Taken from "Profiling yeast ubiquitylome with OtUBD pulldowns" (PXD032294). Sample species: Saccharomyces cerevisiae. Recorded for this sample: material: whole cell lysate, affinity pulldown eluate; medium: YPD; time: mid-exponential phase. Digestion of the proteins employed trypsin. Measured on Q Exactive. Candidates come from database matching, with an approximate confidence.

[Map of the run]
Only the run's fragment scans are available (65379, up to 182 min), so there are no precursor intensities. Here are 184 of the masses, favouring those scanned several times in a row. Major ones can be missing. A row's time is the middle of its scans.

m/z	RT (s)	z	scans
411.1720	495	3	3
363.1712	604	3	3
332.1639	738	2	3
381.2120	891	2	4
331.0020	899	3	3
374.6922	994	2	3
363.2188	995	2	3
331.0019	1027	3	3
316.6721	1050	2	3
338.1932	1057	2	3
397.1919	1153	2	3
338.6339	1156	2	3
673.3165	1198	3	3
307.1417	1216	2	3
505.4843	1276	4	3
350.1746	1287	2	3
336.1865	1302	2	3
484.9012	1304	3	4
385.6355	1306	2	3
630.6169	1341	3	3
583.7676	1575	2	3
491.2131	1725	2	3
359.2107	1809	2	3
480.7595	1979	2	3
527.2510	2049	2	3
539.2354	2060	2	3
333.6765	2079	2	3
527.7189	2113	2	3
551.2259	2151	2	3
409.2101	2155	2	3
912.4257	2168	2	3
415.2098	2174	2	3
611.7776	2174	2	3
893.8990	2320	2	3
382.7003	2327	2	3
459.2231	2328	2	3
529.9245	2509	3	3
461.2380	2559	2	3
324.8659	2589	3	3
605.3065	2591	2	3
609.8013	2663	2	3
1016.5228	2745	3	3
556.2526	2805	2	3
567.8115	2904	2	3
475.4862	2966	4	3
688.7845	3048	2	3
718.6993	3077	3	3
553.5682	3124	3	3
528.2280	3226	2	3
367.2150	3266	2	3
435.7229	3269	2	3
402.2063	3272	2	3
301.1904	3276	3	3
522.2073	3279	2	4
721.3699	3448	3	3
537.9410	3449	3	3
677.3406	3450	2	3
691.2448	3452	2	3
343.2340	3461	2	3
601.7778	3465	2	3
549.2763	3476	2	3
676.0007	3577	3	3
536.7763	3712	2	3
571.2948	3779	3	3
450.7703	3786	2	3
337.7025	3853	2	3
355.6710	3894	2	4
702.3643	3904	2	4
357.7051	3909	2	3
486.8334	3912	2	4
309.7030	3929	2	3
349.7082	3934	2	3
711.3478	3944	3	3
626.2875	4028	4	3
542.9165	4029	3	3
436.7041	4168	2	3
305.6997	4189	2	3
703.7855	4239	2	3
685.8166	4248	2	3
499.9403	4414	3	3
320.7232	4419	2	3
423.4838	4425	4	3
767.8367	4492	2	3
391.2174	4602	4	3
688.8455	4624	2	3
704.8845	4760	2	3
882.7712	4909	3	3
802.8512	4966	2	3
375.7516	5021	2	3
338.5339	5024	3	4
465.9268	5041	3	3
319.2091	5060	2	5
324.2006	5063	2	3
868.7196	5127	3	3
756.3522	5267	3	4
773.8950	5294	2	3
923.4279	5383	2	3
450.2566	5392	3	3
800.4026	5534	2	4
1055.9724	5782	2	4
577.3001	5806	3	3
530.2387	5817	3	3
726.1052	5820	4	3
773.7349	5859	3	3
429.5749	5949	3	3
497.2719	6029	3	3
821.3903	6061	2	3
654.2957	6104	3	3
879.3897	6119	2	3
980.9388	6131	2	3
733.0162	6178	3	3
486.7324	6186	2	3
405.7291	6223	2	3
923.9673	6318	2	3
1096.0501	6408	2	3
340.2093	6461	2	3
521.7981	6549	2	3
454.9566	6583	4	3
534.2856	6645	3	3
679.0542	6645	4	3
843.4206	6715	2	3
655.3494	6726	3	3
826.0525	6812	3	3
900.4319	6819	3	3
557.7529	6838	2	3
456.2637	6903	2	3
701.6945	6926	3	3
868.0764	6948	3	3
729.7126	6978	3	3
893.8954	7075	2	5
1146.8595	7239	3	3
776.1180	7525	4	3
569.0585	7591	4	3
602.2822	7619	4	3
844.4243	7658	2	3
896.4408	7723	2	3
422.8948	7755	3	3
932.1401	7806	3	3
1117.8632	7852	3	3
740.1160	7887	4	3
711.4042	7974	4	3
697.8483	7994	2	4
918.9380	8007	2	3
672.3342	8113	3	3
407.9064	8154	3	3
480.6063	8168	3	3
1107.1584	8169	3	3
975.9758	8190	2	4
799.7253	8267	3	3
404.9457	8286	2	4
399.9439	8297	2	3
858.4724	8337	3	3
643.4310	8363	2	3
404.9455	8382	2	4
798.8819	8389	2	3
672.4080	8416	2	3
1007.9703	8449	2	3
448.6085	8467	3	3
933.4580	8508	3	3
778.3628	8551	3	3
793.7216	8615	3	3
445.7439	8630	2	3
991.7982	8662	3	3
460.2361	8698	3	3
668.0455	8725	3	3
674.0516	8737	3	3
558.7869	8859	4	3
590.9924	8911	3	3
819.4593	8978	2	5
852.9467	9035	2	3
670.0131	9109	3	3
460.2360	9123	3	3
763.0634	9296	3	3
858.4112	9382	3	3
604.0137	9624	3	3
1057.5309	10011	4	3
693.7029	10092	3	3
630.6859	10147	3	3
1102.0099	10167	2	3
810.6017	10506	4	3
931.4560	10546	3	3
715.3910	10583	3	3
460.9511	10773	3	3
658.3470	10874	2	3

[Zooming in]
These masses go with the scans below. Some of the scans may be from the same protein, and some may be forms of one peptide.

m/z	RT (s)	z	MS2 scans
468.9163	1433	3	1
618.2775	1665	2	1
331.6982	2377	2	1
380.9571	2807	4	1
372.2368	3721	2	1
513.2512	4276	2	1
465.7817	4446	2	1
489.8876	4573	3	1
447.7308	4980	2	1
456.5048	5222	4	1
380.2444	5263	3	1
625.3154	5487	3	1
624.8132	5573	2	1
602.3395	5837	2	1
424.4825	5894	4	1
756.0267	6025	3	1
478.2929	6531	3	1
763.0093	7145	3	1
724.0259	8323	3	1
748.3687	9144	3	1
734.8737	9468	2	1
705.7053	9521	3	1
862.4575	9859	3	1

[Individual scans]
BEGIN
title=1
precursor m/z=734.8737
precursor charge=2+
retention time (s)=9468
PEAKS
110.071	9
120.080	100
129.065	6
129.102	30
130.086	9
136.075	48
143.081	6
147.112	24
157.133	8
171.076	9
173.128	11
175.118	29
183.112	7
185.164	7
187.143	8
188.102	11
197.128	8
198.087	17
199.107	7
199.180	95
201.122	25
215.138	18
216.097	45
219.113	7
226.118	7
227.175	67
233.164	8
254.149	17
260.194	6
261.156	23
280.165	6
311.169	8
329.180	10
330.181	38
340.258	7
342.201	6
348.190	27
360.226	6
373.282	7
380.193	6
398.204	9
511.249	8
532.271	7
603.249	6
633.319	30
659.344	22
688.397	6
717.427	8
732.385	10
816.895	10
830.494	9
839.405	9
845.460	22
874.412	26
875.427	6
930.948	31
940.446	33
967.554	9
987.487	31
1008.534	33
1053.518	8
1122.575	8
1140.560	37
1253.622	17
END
Call: NTLSLTTC(+45.99)TDLLK 99%
From: tRNA (32-2'-O)-methyltransferase regulator TRM732 (TRM732, Q03496)
Peak labels: {"y(1)": 147.112, "y(2)": 260.194, "y(3)": 373.282, "y(7)": 839.405, "y(8)": 940.446, "y(9)": 1053.518, "y(10)": 1140.560, "b(2)": 216.097, "b(3)": 329.180, "y(1)-H2O": 129.102, "y(1)-NH3": 130.086, "b(2)-H2O": 198.087, "b(3)-H2O": 311.169, "b(4)-H2O": 398.204, "a(2)": 188.102, "int. DLL": 342.201}

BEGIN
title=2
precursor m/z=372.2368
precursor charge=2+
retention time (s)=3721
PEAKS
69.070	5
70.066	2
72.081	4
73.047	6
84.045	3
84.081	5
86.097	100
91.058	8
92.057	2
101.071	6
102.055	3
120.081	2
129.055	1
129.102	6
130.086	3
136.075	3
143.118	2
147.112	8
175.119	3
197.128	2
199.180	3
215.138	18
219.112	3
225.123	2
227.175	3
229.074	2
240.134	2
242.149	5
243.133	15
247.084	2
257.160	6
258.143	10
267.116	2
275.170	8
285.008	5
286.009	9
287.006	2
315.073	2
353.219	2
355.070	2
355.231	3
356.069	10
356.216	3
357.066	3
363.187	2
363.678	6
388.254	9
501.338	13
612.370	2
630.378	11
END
Call: unassigned

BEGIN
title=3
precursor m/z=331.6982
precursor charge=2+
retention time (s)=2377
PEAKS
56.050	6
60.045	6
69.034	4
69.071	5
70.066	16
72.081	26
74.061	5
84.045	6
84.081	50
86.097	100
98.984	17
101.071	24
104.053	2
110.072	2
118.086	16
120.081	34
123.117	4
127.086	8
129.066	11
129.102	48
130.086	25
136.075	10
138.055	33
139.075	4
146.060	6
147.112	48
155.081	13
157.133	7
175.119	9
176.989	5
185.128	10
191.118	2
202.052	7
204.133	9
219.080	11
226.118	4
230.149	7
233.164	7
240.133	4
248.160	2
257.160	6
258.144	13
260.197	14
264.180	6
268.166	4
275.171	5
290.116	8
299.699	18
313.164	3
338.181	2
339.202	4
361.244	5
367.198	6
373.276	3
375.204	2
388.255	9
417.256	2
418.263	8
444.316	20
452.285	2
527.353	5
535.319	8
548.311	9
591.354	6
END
Call: unknown

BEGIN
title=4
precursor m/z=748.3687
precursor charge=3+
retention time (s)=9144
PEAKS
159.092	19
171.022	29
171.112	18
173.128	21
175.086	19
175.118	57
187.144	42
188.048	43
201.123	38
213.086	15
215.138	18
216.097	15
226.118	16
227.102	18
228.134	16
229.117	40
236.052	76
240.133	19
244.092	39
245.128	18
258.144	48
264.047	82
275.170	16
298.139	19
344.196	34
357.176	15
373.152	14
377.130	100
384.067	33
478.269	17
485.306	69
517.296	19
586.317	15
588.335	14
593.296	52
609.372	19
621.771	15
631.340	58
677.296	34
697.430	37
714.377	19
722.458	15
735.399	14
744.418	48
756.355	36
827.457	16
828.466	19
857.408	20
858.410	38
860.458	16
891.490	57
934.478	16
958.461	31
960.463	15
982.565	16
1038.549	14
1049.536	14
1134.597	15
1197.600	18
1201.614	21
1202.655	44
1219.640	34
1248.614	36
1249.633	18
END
Call: NC(+45.99)LFTIEKDNQFINELQK 99%
From: tRNA (32-2'-O)-methyltransferase regulator TRM732 (TRM732, Q03496)
Peak labels: {"y(2)": 275.170, "y(4)": 517.296, "y(5)": 631.340, "y(6)": 744.418, "y(7)": 891.490, "y(10)": 1248.614, "y(14)++": 860.458, "b(2)": 264.047, "b(3)": 377.130, "y(2)-NH3": 258.144, "a(2)": 236.052, "int. INE": 357.176}

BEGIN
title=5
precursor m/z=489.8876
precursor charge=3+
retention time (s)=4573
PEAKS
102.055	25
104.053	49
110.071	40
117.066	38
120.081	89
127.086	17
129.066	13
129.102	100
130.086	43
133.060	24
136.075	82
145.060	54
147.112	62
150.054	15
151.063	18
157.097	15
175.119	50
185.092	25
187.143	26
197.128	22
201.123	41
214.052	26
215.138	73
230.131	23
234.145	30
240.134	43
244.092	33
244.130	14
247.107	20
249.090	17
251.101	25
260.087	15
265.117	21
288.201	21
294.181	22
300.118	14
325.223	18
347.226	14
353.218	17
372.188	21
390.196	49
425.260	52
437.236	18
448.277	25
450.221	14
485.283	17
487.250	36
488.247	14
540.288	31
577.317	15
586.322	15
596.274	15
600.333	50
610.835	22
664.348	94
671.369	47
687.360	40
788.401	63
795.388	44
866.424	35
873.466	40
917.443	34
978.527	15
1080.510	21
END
Call: SGDQYETFDHLR 99%
From: Protoporphyrinogen oxidase (HEM14, P40012)
Peak labels: {"y(1)": 175.119, "y(2)": 288.201, "y(3)": 425.260, "y(4)": 540.288, "y(5)": 687.360, "y(6)": 788.401, "y(7)": 917.443, "y(8)": 1080.510, "b(2)": 145.060, "b(3)": 260.087, "y(7)-H2O++": 450.221, "y(9)-NH3++": 596.274, "a(2)": 117.066, "immonium E": 102.055, "immonium H": 110.071, "immonium F": 120.081, "immonium Y": 136.075}

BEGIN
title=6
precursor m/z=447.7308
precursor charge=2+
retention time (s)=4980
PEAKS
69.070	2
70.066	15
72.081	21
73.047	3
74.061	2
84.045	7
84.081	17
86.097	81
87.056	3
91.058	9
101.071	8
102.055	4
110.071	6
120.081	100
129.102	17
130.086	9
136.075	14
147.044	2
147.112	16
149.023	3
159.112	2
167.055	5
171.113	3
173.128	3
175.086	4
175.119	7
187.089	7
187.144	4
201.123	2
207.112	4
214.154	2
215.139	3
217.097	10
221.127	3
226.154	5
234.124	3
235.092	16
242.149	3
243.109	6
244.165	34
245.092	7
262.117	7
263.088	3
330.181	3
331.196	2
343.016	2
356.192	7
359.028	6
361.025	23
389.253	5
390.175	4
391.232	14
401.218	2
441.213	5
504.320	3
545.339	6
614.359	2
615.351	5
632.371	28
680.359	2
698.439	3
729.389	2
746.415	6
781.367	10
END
Call: LC(+45.99)SGVTIR 99%
From: Small ribosomal subunit protein uS8m (MRPS8, Q03799)
Peak labels: {"y(1)": 175.119, "y(3)": 389.253, "y(5)": 545.339, "y(6)": 632.371, "y(7)": 781.367, "b(2)": 263.088, "y(6)-H2O": 614.359, "a(2)": 235.092, "immonium V": 72.081, "immonium T": 74.061, "immonium L/I": 86.097}
Likely interfering peptide: FNQIFPK (2+, m/z 447.25): y(1) 147.112, y(2) 244.165, b(2) 262.117, b(3) 390.175, y(3) 391.232, y(4) 504.320, y(6) 746.415

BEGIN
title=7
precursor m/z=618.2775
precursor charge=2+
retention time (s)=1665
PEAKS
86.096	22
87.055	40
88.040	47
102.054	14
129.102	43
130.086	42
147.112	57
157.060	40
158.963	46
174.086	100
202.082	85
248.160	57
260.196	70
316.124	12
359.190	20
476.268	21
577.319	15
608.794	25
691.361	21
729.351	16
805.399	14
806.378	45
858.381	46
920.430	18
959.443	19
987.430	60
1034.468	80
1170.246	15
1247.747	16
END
Call: NSGGN(+0.98)NNTTDLK 65%; NSGGNN(+0.98)NTTDLK 30%
These differ only in where the modification sits.
From: Glucose-signaling factor 2 (GSF2, Q04697)
Peak labels, assuming the first: {"y(1)": 147.112, "y(2)": 260.196, "y(4)": 476.268, "y(5)": 577.319, "y(6)": 691.361, "y(7)": 805.399, "y(8)": 920.430, "y(10)": 1034.468, "b(2)": 202.082, "b(4)": 316.124, "y(1)-H2O": 129.102, "y(1)-NH3": 130.086, "y(9)-H2O": 959.443, "a(1)": 87.055, "a(2)": 174.086, "immonium L/I": 86.096, "immonium D": 88.040}

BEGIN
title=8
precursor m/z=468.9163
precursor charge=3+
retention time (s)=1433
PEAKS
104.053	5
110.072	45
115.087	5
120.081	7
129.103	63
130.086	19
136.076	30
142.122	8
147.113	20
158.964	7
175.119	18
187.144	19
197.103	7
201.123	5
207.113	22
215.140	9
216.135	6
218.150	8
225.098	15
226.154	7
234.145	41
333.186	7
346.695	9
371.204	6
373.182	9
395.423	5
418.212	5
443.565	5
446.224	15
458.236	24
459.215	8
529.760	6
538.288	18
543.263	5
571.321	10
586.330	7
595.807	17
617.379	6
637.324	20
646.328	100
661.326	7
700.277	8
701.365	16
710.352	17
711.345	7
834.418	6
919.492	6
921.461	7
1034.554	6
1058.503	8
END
Call: ITDRPHNISHSK 99%
From: Low-affinity phosphate transporter PHO90 (PHO90, P39535)
Peak labels: {"y(1)": 147.113, "y(2)": 234.145, "y(3)": 371.204, "y(4)": 458.236, "y(5)": 571.321, "y(9)++": 538.288, "y(10)++": 595.807, "y(11)++": 646.328, "b(2)": 215.140, "b(7)": 834.418, "y(1)-H2O": 129.103, "y(1)-NH3": 130.086, "y(2)-H2O": 216.135, "y(11)-H2O++": 637.324, "a(2)": 187.144, "int. SH-CO": 197.103, "int. IS": 201.123, "int. SH": 225.098, "int. TDR": 373.182, "immonium H": 110.072}

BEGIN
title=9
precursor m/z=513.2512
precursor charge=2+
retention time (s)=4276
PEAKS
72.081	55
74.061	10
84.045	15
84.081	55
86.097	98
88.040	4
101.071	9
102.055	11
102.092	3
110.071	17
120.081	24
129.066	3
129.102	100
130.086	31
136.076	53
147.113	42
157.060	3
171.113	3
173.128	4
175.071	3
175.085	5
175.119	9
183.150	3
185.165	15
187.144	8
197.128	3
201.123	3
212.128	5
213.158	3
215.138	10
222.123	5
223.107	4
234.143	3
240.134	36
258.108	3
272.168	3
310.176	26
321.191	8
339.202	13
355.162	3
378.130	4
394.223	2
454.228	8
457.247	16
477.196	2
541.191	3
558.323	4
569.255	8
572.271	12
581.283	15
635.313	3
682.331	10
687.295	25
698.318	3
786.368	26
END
Call: (-17.03)-QKVDDFYK 99%
From: Low-affinity phosphate transporter PHO90 (PHO90, P39535)
Peak labels: {"y(1)": 147.113, "y(2)": 310.176, "y(3)": 457.247, "y(4)": 572.271, "y(5)": 687.295, "y(6)": 786.368, "b(2)": 240.134, "b(3)": 339.202, "b(4)": 454.228, "b(5)": 569.255, "y(1)-H2O": 129.102, "y(1)-NH3": 130.086, "b(2)-H2O": 222.123, "b(2)-NH3": 223.107, "b(3)-H2O": 321.191, "b(6)-H2O": 698.318, "a(1)": 84.045, "int. DDF": 378.130, "int. VDDF": 477.196, "int. DDFY": 541.191, "immonium V": 72.081, "immonium K-NH3": 84.081, "immonium D": 88.040, "immonium Q": 101.071, "immonium F": 120.081, "immonium Y": 136.076}

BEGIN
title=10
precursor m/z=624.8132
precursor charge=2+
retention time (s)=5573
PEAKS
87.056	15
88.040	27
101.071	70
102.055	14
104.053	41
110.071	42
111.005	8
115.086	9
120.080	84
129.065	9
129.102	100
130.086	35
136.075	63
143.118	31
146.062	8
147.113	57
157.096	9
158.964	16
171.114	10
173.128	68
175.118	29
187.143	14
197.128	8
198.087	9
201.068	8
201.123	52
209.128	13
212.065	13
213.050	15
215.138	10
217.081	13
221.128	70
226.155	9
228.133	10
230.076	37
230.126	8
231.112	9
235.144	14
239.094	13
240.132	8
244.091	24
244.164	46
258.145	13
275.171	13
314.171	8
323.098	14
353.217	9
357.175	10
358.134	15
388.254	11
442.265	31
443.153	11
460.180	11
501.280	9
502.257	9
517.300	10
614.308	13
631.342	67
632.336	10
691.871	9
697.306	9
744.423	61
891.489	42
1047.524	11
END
Against scan 4, the neutral mass is about 994.47 Da lighter. The peaks in common include that scan's y(2), y(4), y(5), y(6) and y(7).
Call: DNQFINELQK 99%
From: tRNA (32-2'-O)-methyltransferase regulator TRM732 (TRM732, Q03496)
Peak labels: {"y(1)": 147.113, "y(2)": 275.171, "y(3)": 388.254, "y(4)": 517.300, "y(5)": 631.342, "y(6)": 744.423, "y(7)": 891.489, "b(2)": 230.076, "b(3)": 358.134, "y(1)-H2O": 129.102, "y(1)-NH3": 130.086, "y(2)-NH3": 258.145, "y(5)-NH3": 614.308, "b(2)-H2O": 212.065, "b(2)-NH3": 213.050, "a(1)": 88.040, "int. INE": 357.175, "immonium N": 87.056, "immonium Q": 101.071, "immonium E": 102.055, "immonium F": 120.080}

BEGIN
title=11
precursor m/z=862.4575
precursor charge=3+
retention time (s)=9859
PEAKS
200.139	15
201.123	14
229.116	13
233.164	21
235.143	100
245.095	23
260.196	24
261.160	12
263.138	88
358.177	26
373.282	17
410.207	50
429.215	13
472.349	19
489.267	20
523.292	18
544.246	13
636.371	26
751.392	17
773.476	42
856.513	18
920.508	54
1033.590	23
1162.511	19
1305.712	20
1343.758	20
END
Call: YVFLLDPM(+15.99)LATGGSAIM(+15.99)ATEVLIK 99%
From: Uracil phosphoribosyltransferase (FUR1, P18562)
Peak labels: {"y(2)": 260.196, "y(3)": 373.282, "y(4)": 472.349, "y(7)": 773.476, "y(8)": 920.508, "y(9)": 1033.590, "y(13)": 1305.712, "b(2)": 263.138, "b(3)": 410.207, "b(4)": 523.292, "b(5)": 636.371, "b(6)": 751.392, "y(8)-CH4SO": 856.513, "a(2)": 235.143, "int. LD-CO": 201.123, "int. LD": 229.116, "int. FL-CO": 233.164, "int. PM(+15.99)": 245.095, "int. FL": 261.160, "int. PM(+15.99)L": 358.177, "int. PM(+15.99)LA": 429.215, "int. FLLD": 489.267}

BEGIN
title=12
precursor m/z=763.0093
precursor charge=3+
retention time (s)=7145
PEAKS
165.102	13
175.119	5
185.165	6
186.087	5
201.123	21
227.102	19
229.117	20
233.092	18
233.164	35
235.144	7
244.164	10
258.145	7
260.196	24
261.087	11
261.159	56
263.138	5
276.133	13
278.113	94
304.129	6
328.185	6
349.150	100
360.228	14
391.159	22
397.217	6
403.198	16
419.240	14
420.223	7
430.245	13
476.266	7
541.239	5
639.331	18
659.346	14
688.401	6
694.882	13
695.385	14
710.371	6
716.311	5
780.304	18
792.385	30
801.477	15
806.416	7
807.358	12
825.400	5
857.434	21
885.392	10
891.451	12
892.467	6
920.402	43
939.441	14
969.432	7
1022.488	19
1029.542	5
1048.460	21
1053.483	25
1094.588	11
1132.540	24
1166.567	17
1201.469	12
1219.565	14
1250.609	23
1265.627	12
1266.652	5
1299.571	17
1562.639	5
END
Call: YNAVPEWQNHYMDYSELK 99%
From: Low-affinity phosphate transporter PHO90 (PHO90, P39535)
Peak labels: {"y(2)": 260.196, "y(4)": 476.266, "y(5)": 639.331, "y(7)": 885.392, "y(8)": 1048.460, "y(10)": 1299.571, "y(12)++": 807.358, "y(14)++": 920.402, "b(2)": 278.113, "b(3)": 349.150, "y(17)-H2O++": 1053.483, "b(2)-NH3": 261.087, "int. PEWQ": 541.239}

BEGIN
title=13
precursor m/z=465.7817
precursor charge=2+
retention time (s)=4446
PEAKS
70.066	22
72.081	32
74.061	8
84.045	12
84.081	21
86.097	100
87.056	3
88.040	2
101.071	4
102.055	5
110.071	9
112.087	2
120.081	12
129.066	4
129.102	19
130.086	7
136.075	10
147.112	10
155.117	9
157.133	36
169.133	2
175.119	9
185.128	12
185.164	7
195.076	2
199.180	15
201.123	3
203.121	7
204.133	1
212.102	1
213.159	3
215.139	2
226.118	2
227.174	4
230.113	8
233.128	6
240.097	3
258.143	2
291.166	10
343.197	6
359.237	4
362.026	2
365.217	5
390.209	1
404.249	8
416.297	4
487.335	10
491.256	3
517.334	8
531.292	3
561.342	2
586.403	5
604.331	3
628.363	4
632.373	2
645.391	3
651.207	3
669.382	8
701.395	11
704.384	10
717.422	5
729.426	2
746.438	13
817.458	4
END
Call: AITQIISGK 90%
From: ATP-dependent RNA helicase FAL1 (FAL1, Q12099)
Peak labels: {"y(1)": 147.112, "y(2)": 204.133, "y(3)": 291.166, "y(4)": 404.249, "y(5)": 517.334, "y(6)": 645.391, "y(7)": 746.438, "b(2)": 185.128, "y(1)-H2O": 129.102, "y(1)-NH3": 130.086, "y(6)-NH3": 628.363, "a(2)": 157.133, "int. ISG": 258.143, "int. ITQ": 343.197, "immonium T": 74.061, "immonium Q-NH3": 84.045, "immonium K-NH3": 84.081, "immonium L/I": 86.097, "immonium Q": 101.071}

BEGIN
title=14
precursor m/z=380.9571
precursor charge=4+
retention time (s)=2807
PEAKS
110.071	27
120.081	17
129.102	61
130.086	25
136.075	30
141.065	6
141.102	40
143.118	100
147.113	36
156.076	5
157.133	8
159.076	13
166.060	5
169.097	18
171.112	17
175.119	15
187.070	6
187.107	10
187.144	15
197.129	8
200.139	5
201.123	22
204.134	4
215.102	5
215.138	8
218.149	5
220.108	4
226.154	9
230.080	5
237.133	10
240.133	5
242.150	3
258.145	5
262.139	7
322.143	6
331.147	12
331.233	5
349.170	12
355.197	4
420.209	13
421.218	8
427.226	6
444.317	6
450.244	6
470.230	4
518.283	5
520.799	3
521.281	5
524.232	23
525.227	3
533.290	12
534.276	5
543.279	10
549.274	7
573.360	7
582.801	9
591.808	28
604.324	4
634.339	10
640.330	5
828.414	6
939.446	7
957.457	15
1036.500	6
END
Call: GLAPPKEGHTLASDK 99%
From: Glucokinase-1 (GLK1, P17709)
Peak labels: {"y(1)": 147.113, "y(2)": 262.139, "y(3)": 349.170, "y(4)": 420.209, "y(5)": 533.290, "y(6)": 634.339, "y(8)": 828.414, "y(9)": 957.457, "y(10)++": 543.279, "y(11)++": 591.808, "y(12)++": 640.330, "y(12)+++": 427.226, "b(2)": 171.112, "b(3)": 242.150, "y(1)-H2O": 129.102, "y(1)-NH3": 130.086, "y(5)-H2O++": 258.145, "y(9)-H2O": 939.446, "y(9)-H2O++": 470.230, "y(10)-H2O++": 534.276, "y(11)-H2O++": 582.801, "a(2)": 143.118, "int. AS-H2O": 141.065, "int. AP-CO": 141.102, "int. AS": 159.076, "int. AP": 169.097, "int. EG": 187.070, "int. TL-CO": 187.144, "int. TL-H2O": 197.129, "int. TL": 215.138, "int. PK": 226.154, "int. PKE": 355.197, "int. PKEGH": 549.274, "immonium H": 110.071}

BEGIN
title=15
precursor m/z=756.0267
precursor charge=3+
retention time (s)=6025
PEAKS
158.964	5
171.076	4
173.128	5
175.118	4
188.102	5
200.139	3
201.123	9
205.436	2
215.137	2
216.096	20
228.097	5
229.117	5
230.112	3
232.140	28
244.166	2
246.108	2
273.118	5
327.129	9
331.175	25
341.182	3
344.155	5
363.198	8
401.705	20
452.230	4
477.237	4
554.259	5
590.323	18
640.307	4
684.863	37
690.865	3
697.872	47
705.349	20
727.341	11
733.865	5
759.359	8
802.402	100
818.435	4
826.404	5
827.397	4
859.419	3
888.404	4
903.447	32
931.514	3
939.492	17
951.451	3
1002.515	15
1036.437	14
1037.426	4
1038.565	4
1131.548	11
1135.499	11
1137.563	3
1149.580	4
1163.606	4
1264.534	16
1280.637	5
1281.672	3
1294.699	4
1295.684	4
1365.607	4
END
Call: GSTMGPDKDFVEVTPDNISTR 99%
From: Small ribosomal subunit protein uS8m (MRPS8, Q03799)
Peak labels: {"y(1)": 175.118, "y(3)": 363.198, "y(5)": 590.323, "y(6)": 705.349, "y(7)": 802.402, "y(7)++": 401.705, "y(8)": 903.447, "y(8)++": 452.230, "y(9)": 1002.515, "y(10)": 1131.548, "b(3)": 246.108, "b(10)": 1036.437, "b(11)": 1135.499, "b(12)": 1264.534, "y(15)-H2O++": 859.419, "b(3)-H2O": 228.097, "int. VT-CO": 173.128, "int. VT": 201.123, "int. VE": 229.117, "int. PDN": 327.129, "int. PDK": 341.182}

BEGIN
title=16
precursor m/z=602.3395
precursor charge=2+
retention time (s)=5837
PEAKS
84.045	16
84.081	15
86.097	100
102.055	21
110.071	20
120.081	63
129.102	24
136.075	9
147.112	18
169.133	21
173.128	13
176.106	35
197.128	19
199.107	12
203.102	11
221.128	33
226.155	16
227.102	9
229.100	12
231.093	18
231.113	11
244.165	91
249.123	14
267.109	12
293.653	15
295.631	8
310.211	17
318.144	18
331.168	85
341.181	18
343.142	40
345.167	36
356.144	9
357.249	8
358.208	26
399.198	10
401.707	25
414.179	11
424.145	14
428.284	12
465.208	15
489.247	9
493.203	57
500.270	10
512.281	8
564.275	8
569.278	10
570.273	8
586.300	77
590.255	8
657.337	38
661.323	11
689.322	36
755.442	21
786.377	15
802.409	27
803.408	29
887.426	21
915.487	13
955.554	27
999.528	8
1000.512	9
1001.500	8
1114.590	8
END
Call: FTSINNVALPK 99%
From: Low-affinity phosphate transporter PHO90 (PHO90, P39535)
Peak labels: {"y(1)": 147.112, "y(2)": 244.165, "y(3)": 357.249, "y(4)": 428.284, "y(7)": 755.442, "y(9)": 955.554, "b(2)": 249.123, "y(1)-H2O": 129.102, "y(2)-H2O": 226.155, "b(2)-H2O": 231.113, "b(3)-H2O": 318.144, "a(2)": 221.128, "int. NNVA": 399.198, "immonium K-NH3": 84.081, "immonium L/I": 86.097, "immonium F": 120.081}

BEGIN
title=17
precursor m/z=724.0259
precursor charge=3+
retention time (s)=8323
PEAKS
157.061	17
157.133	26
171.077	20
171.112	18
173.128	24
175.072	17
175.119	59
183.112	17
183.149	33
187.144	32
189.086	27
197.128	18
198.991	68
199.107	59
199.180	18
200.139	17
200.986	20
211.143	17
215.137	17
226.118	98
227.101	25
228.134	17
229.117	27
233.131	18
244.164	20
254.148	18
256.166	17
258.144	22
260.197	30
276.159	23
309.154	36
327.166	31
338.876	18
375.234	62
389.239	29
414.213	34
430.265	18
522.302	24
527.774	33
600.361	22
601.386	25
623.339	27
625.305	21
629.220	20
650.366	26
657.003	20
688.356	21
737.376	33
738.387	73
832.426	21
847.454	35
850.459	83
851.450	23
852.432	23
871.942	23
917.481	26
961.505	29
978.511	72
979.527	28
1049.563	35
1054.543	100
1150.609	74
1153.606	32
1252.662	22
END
Call: STDNYTLPQTAQLNSFLEK 99%
From: mRNA-binding protein PUF2 (PUF2, Q12221)
Peak labels: {"y(2)": 276.159, "y(3)": 389.239, "y(5)": 623.339, "y(6)": 737.376, "y(7)": 850.459, "y(8)": 978.511, "y(9)": 1049.563, "y(10)": 1150.609, "y(12)++": 688.356, "b(2)": 189.086, "y(2)-H2O": 258.144, "y(8)-NH3": 961.505, "b(2)-H2O": 171.077, "int. PQT-H2O": 309.154, "int. PQT": 327.166}

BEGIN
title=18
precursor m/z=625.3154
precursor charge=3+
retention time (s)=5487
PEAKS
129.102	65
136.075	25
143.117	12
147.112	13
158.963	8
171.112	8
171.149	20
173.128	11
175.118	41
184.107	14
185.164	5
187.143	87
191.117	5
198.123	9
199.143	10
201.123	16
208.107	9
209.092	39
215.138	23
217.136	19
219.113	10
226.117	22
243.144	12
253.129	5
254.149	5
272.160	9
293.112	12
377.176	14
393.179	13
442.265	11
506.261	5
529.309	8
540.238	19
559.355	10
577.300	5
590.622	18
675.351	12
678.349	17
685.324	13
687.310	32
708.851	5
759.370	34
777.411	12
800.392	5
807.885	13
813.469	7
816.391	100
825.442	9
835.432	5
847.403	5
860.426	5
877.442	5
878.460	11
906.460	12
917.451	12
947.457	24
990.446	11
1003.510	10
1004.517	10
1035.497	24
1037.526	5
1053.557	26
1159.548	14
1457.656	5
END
Call: NKNTTRPDFIFYSDR 90%
From: Uracil phosphoribosyltransferase (FUR1, P18562)
Peak labels: {"y(1)": 175.118, "y(3)": 377.176, "y(4)": 540.238, "y(5)": 687.310, "y(6)": 800.392, "y(7)": 947.457, "y(9)": 1159.548, "y(11)++": 708.851, "y(12)++": 759.370, "y(13)++": 816.391, "b(2)": 243.144, "y(13)-NH3++": 807.885, "b(2)-NH3": 226.117, "immonium Y": 136.075}

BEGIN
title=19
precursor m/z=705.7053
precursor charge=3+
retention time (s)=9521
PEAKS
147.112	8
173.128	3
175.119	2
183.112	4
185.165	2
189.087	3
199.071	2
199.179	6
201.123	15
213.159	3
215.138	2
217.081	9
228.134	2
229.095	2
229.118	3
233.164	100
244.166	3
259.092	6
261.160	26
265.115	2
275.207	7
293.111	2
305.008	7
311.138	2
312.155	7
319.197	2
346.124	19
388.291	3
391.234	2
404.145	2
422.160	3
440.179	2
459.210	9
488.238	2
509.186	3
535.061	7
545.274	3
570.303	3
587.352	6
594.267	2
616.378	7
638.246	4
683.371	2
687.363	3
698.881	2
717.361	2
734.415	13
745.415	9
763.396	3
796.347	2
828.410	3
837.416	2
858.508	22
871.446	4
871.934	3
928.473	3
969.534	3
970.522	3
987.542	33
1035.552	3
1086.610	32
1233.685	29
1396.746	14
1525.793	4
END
Call: FILSEEYFVELENNLKK 99%
From: Glucose-signaling factor 2 (GSF2, Q04697)
Peak labels: {"y(1)": 147.112, "y(2)": 275.207, "y(3)": 388.291, "y(5)": 616.378, "y(6)": 745.415, "y(7)": 858.508, "y(8)": 987.542, "y(9)": 1086.610, "y(10)": 1233.685, "y(11)": 1396.746, "y(11)++": 698.881, "y(12)": 1525.793, "y(12)++": 763.396, "y(14)++": 871.446, "b(2)": 261.160, "y(8)-H2O": 969.534, "y(8)-NH3": 970.522, "a(2)": 233.164, "int. LS-CO": 173.128, "int. LS-H2O": 183.112, "int. SE-CO": 189.087, "int. SE-H2O": 199.071, "int. LS": 201.123, "int. SE": 217.081, "int. NL": 228.134, "int. NN": 229.095, "int. VE": 229.118, "int. EE": 259.092, "int. EY": 293.111, "int. YF": 311.138, "int. SEE": 346.124, "int. EYF": 440.179, "int. LSEE": 459.210, "int. SEEY": 509.186}

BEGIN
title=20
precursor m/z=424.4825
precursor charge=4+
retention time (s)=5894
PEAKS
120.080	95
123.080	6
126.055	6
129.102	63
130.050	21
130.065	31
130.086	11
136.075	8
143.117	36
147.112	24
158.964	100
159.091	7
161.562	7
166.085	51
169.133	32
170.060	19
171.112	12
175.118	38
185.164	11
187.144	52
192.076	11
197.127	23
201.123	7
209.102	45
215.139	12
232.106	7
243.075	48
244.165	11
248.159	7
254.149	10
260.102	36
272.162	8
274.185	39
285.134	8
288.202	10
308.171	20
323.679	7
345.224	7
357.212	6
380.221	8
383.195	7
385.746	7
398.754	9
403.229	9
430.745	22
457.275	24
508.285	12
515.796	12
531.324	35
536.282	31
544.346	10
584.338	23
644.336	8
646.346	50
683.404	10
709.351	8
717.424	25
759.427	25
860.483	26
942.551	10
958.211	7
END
Call: AHVDLEGLTLDKEVR 99%
From: Argininosuccinate synthase (ARG1, P22768)
Peak labels: {"y(1)": 175.118, "y(2)": 274.185, "y(3)": 403.229, "y(4)": 531.324, "y(5)": 646.346, "y(5)++": 323.679, "y(6)": 759.427, "y(6)++": 380.221, "y(7)": 860.483, "y(7)++": 430.745, "y(9)++": 515.796, "b(2)": 209.102, "b(3)": 308.171, "b(5)": 536.282, "a(5)": 508.285, "int. GLT-H2O": 254.149, "int. GLT": 272.162, "int. LDK": 357.212}

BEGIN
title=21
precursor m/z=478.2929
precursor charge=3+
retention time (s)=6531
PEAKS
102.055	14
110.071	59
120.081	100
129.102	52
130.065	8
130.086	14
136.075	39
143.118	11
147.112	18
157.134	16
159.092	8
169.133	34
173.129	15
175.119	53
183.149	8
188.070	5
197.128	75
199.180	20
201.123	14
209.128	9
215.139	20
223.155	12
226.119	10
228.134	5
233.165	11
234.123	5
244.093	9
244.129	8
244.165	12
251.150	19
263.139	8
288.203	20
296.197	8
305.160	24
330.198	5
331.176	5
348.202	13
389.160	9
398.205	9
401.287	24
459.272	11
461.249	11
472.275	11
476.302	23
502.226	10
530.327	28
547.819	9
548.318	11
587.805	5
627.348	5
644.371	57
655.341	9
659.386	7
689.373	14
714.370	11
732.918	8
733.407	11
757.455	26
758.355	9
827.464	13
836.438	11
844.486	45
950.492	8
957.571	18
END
Call: KPLHLSLNEIIR 99%
From: Transmembrane 9 superfamily member 3 (TMN3, P40071)
Peak labels: {"y(1)": 175.119, "y(2)": 288.203, "y(3)": 401.287, "y(4)": 530.327, "y(5)": 644.371, "y(6)": 757.455, "y(7)": 844.486, "y(8)": 957.571, "y(9)++": 547.819, "b(4)": 476.302, "y(5)-NH3": 627.348, "y(7)-NH3": 827.464, "b(2)-NH3": 209.128, "b(4)-NH3": 459.272, "b(6)-NH3": 659.386, "b(6)-NH3++": 330.198, "int. PLH": 348.202, "int. PLHLS": 548.318, "immonium E": 102.055, "immonium H": 110.071}

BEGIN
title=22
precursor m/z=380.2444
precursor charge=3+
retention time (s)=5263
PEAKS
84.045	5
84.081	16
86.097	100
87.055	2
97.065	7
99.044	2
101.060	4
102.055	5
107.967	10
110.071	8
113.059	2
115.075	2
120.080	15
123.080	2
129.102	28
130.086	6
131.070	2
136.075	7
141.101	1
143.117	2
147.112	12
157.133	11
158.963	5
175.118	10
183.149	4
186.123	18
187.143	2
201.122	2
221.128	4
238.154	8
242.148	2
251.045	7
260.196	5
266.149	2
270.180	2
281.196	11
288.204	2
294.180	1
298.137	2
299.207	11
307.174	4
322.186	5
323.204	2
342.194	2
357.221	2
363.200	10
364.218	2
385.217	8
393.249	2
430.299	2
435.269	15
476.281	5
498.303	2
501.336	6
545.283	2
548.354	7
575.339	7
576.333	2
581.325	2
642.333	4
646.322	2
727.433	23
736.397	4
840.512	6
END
Call: IGKLPEAGILK 99%
From: Protein SPT10 (SPT10, P35208)
Peak labels: {"y(1)": 147.112, "y(2)": 260.196, "y(3)++": 187.143, "y(4)": 430.299, "y(5)": 501.336, "y(7)": 727.433, "y(7)++": 364.218, "y(8)": 840.512, "b(3)": 299.207, "y(1)-H2O": 129.102, "y(1)-NH3": 130.086, "b(3)-H2O": 281.196, "b(3)-H2O++": 141.101, "a(2)": 143.117, "int. GK": 186.123, "int. AGI": 242.148, "int. PEA": 298.137, "int. PEAGIL": 581.325, "immonium E-H2O": 84.045, "immonium K-NH3": 84.081, "immonium L/I": 86.097, "immonium E": 102.055}

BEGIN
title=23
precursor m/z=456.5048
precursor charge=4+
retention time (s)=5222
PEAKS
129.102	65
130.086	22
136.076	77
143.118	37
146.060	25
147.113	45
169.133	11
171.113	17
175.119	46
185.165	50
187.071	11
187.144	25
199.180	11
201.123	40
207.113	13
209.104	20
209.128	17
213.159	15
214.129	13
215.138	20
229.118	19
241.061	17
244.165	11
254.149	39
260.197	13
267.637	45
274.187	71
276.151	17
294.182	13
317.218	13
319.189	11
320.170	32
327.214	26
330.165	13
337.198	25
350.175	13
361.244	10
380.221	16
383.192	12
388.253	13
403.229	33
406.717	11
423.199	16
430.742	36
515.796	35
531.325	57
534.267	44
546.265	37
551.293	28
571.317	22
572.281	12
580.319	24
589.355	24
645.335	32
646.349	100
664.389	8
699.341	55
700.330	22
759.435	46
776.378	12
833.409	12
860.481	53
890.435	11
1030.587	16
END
Relative to scan 20, this peptide measures about 128.09 Da heavier. Recurring here: scan 20's y(3), y(4), y(5), y(6), y(6)++, y(7), y(7)++ and y(9)++. Shifted by that mass: scan 20's b(2) to 337.198 (b(3) here).
Call: KAHVDLEGLTLDKEVR 99%
From: Argininosuccinate synthase (ARG1, P22768)
Peak labels: {"y(1)": 175.119, "y(2)": 274.187, "y(3)": 403.229, "y(4)": 531.325, "y(5)": 646.349, "y(6)": 759.435, "y(6)++": 380.221, "y(7)": 860.481, "y(7)++": 430.742, "y(9)": 1030.587, "y(9)++": 515.796, "y(10)++": 580.319, "b(3)": 337.198, "b(5)": 551.293, "b(5)++": 276.151, "y(10)-H2O++": 571.317, "b(3)-H2O": 319.189, "b(3)-NH3": 320.170, "b(5)-NH3": 534.267, "b(5)-NH3++": 267.637, "b(8)-NH3": 833.409, "int. GL-CO": 143.118, "int. GL": 171.113, "int. EG": 187.071, "int. LT-CO": 187.144, "int. DL-CO": 201.123, "int. AH": 209.104, "int. LT": 215.138, "int. DL": 229.118, "int. TLD": 330.165, "int. AHVD": 423.199}

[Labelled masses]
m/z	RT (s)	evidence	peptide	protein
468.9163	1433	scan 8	ITDRPHNISHSK	PHO90
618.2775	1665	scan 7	NSGGN(+0.98)NNTTDLK (site uncertain)	GSF2
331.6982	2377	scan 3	unknown	-
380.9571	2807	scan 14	GLAPPKEGHTLASDK	GLK1
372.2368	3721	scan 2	unknown	-
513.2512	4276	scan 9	(-17.03)-QKVDDFYK	PHO90
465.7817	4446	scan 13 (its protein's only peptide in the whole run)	AITQIISGK	FAL1 (rests on one peptide)
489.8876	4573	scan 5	SGDQYETFDHLR	HEM14
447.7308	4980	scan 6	LC(+45.99)SGVTIR	MRPS8
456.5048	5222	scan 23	KAHVDLEGLTLDKEVR	ARG1
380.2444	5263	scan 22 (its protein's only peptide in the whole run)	IGKLPEAGILK	SPT10 (rests on one peptide)
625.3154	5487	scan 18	NKNTTRPDFIFYSDR	FUR1
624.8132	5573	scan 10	DNQFINELQK	TRM732
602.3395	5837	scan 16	FTSINNVALPK	PHO90
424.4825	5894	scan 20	AHVDLEGLTLDKEVR	ARG1
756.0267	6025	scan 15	GSTMGPDKDFVEVTPDNISTR	MRPS8
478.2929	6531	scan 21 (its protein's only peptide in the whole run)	KPLHLSLNEIIR	TMN3 (rests on one peptide)
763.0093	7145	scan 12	YNAVPEWQNHYMDYSELK	PHO90
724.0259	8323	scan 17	STDNYTLPQTAQLNSFLEK	PUF2
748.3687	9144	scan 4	NC(+45.99)LFTIEKDNQFINELQK	TRM732
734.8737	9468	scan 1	NTLSLTTC(+45.99)TDLLK	TRM732
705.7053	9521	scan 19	FILSEEYFVELENNLKK	GSF2
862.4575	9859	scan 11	YVFLLDPM(+15.99)LATGGSAIM(+15.99)ATEVLIK	FUR1

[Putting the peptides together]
- Scans 1, 4 and 10: 3 peptides of tRNA (32-2'-O)-methyltransferase regulator TRM732 (TRM732, Q03496). These scans cover residues 1150-1162 and 1310-1327 of its 1420 residues.
- Scans 6 and 15: 2 peptides of Small ribosomal subunit protein uS8m (MRPS8, Q03799). These scans cover residues 51-71 and 109-116 of its 155 residues.
- Scans 7 and 19: 2 peptides of Glucose-signaling factor 2 (GSF2, Q04697). These scans cover residues 229-240 and 321-337 of its 403 residues.
- Scans 8, 9, 12 and 16: 4 peptides of Low-affinity phosphate transporter PHO90 (PHO90, P39535). These scans cover residues 9-26, 148-155, 321-332 and 397-407 of its 881 residues.
- Scans 11 and 18: 2 peptides of Uracil phosphoribosyltransferase (FUR1, P18562). These scans cover residues 27-41 and 132-155 of its 216 residues.
- Scans 20 and 23: 2 peptides of Argininosuccinate synthase (ARG1, P22768). These scans cover residues 295-310 of its 420 residues.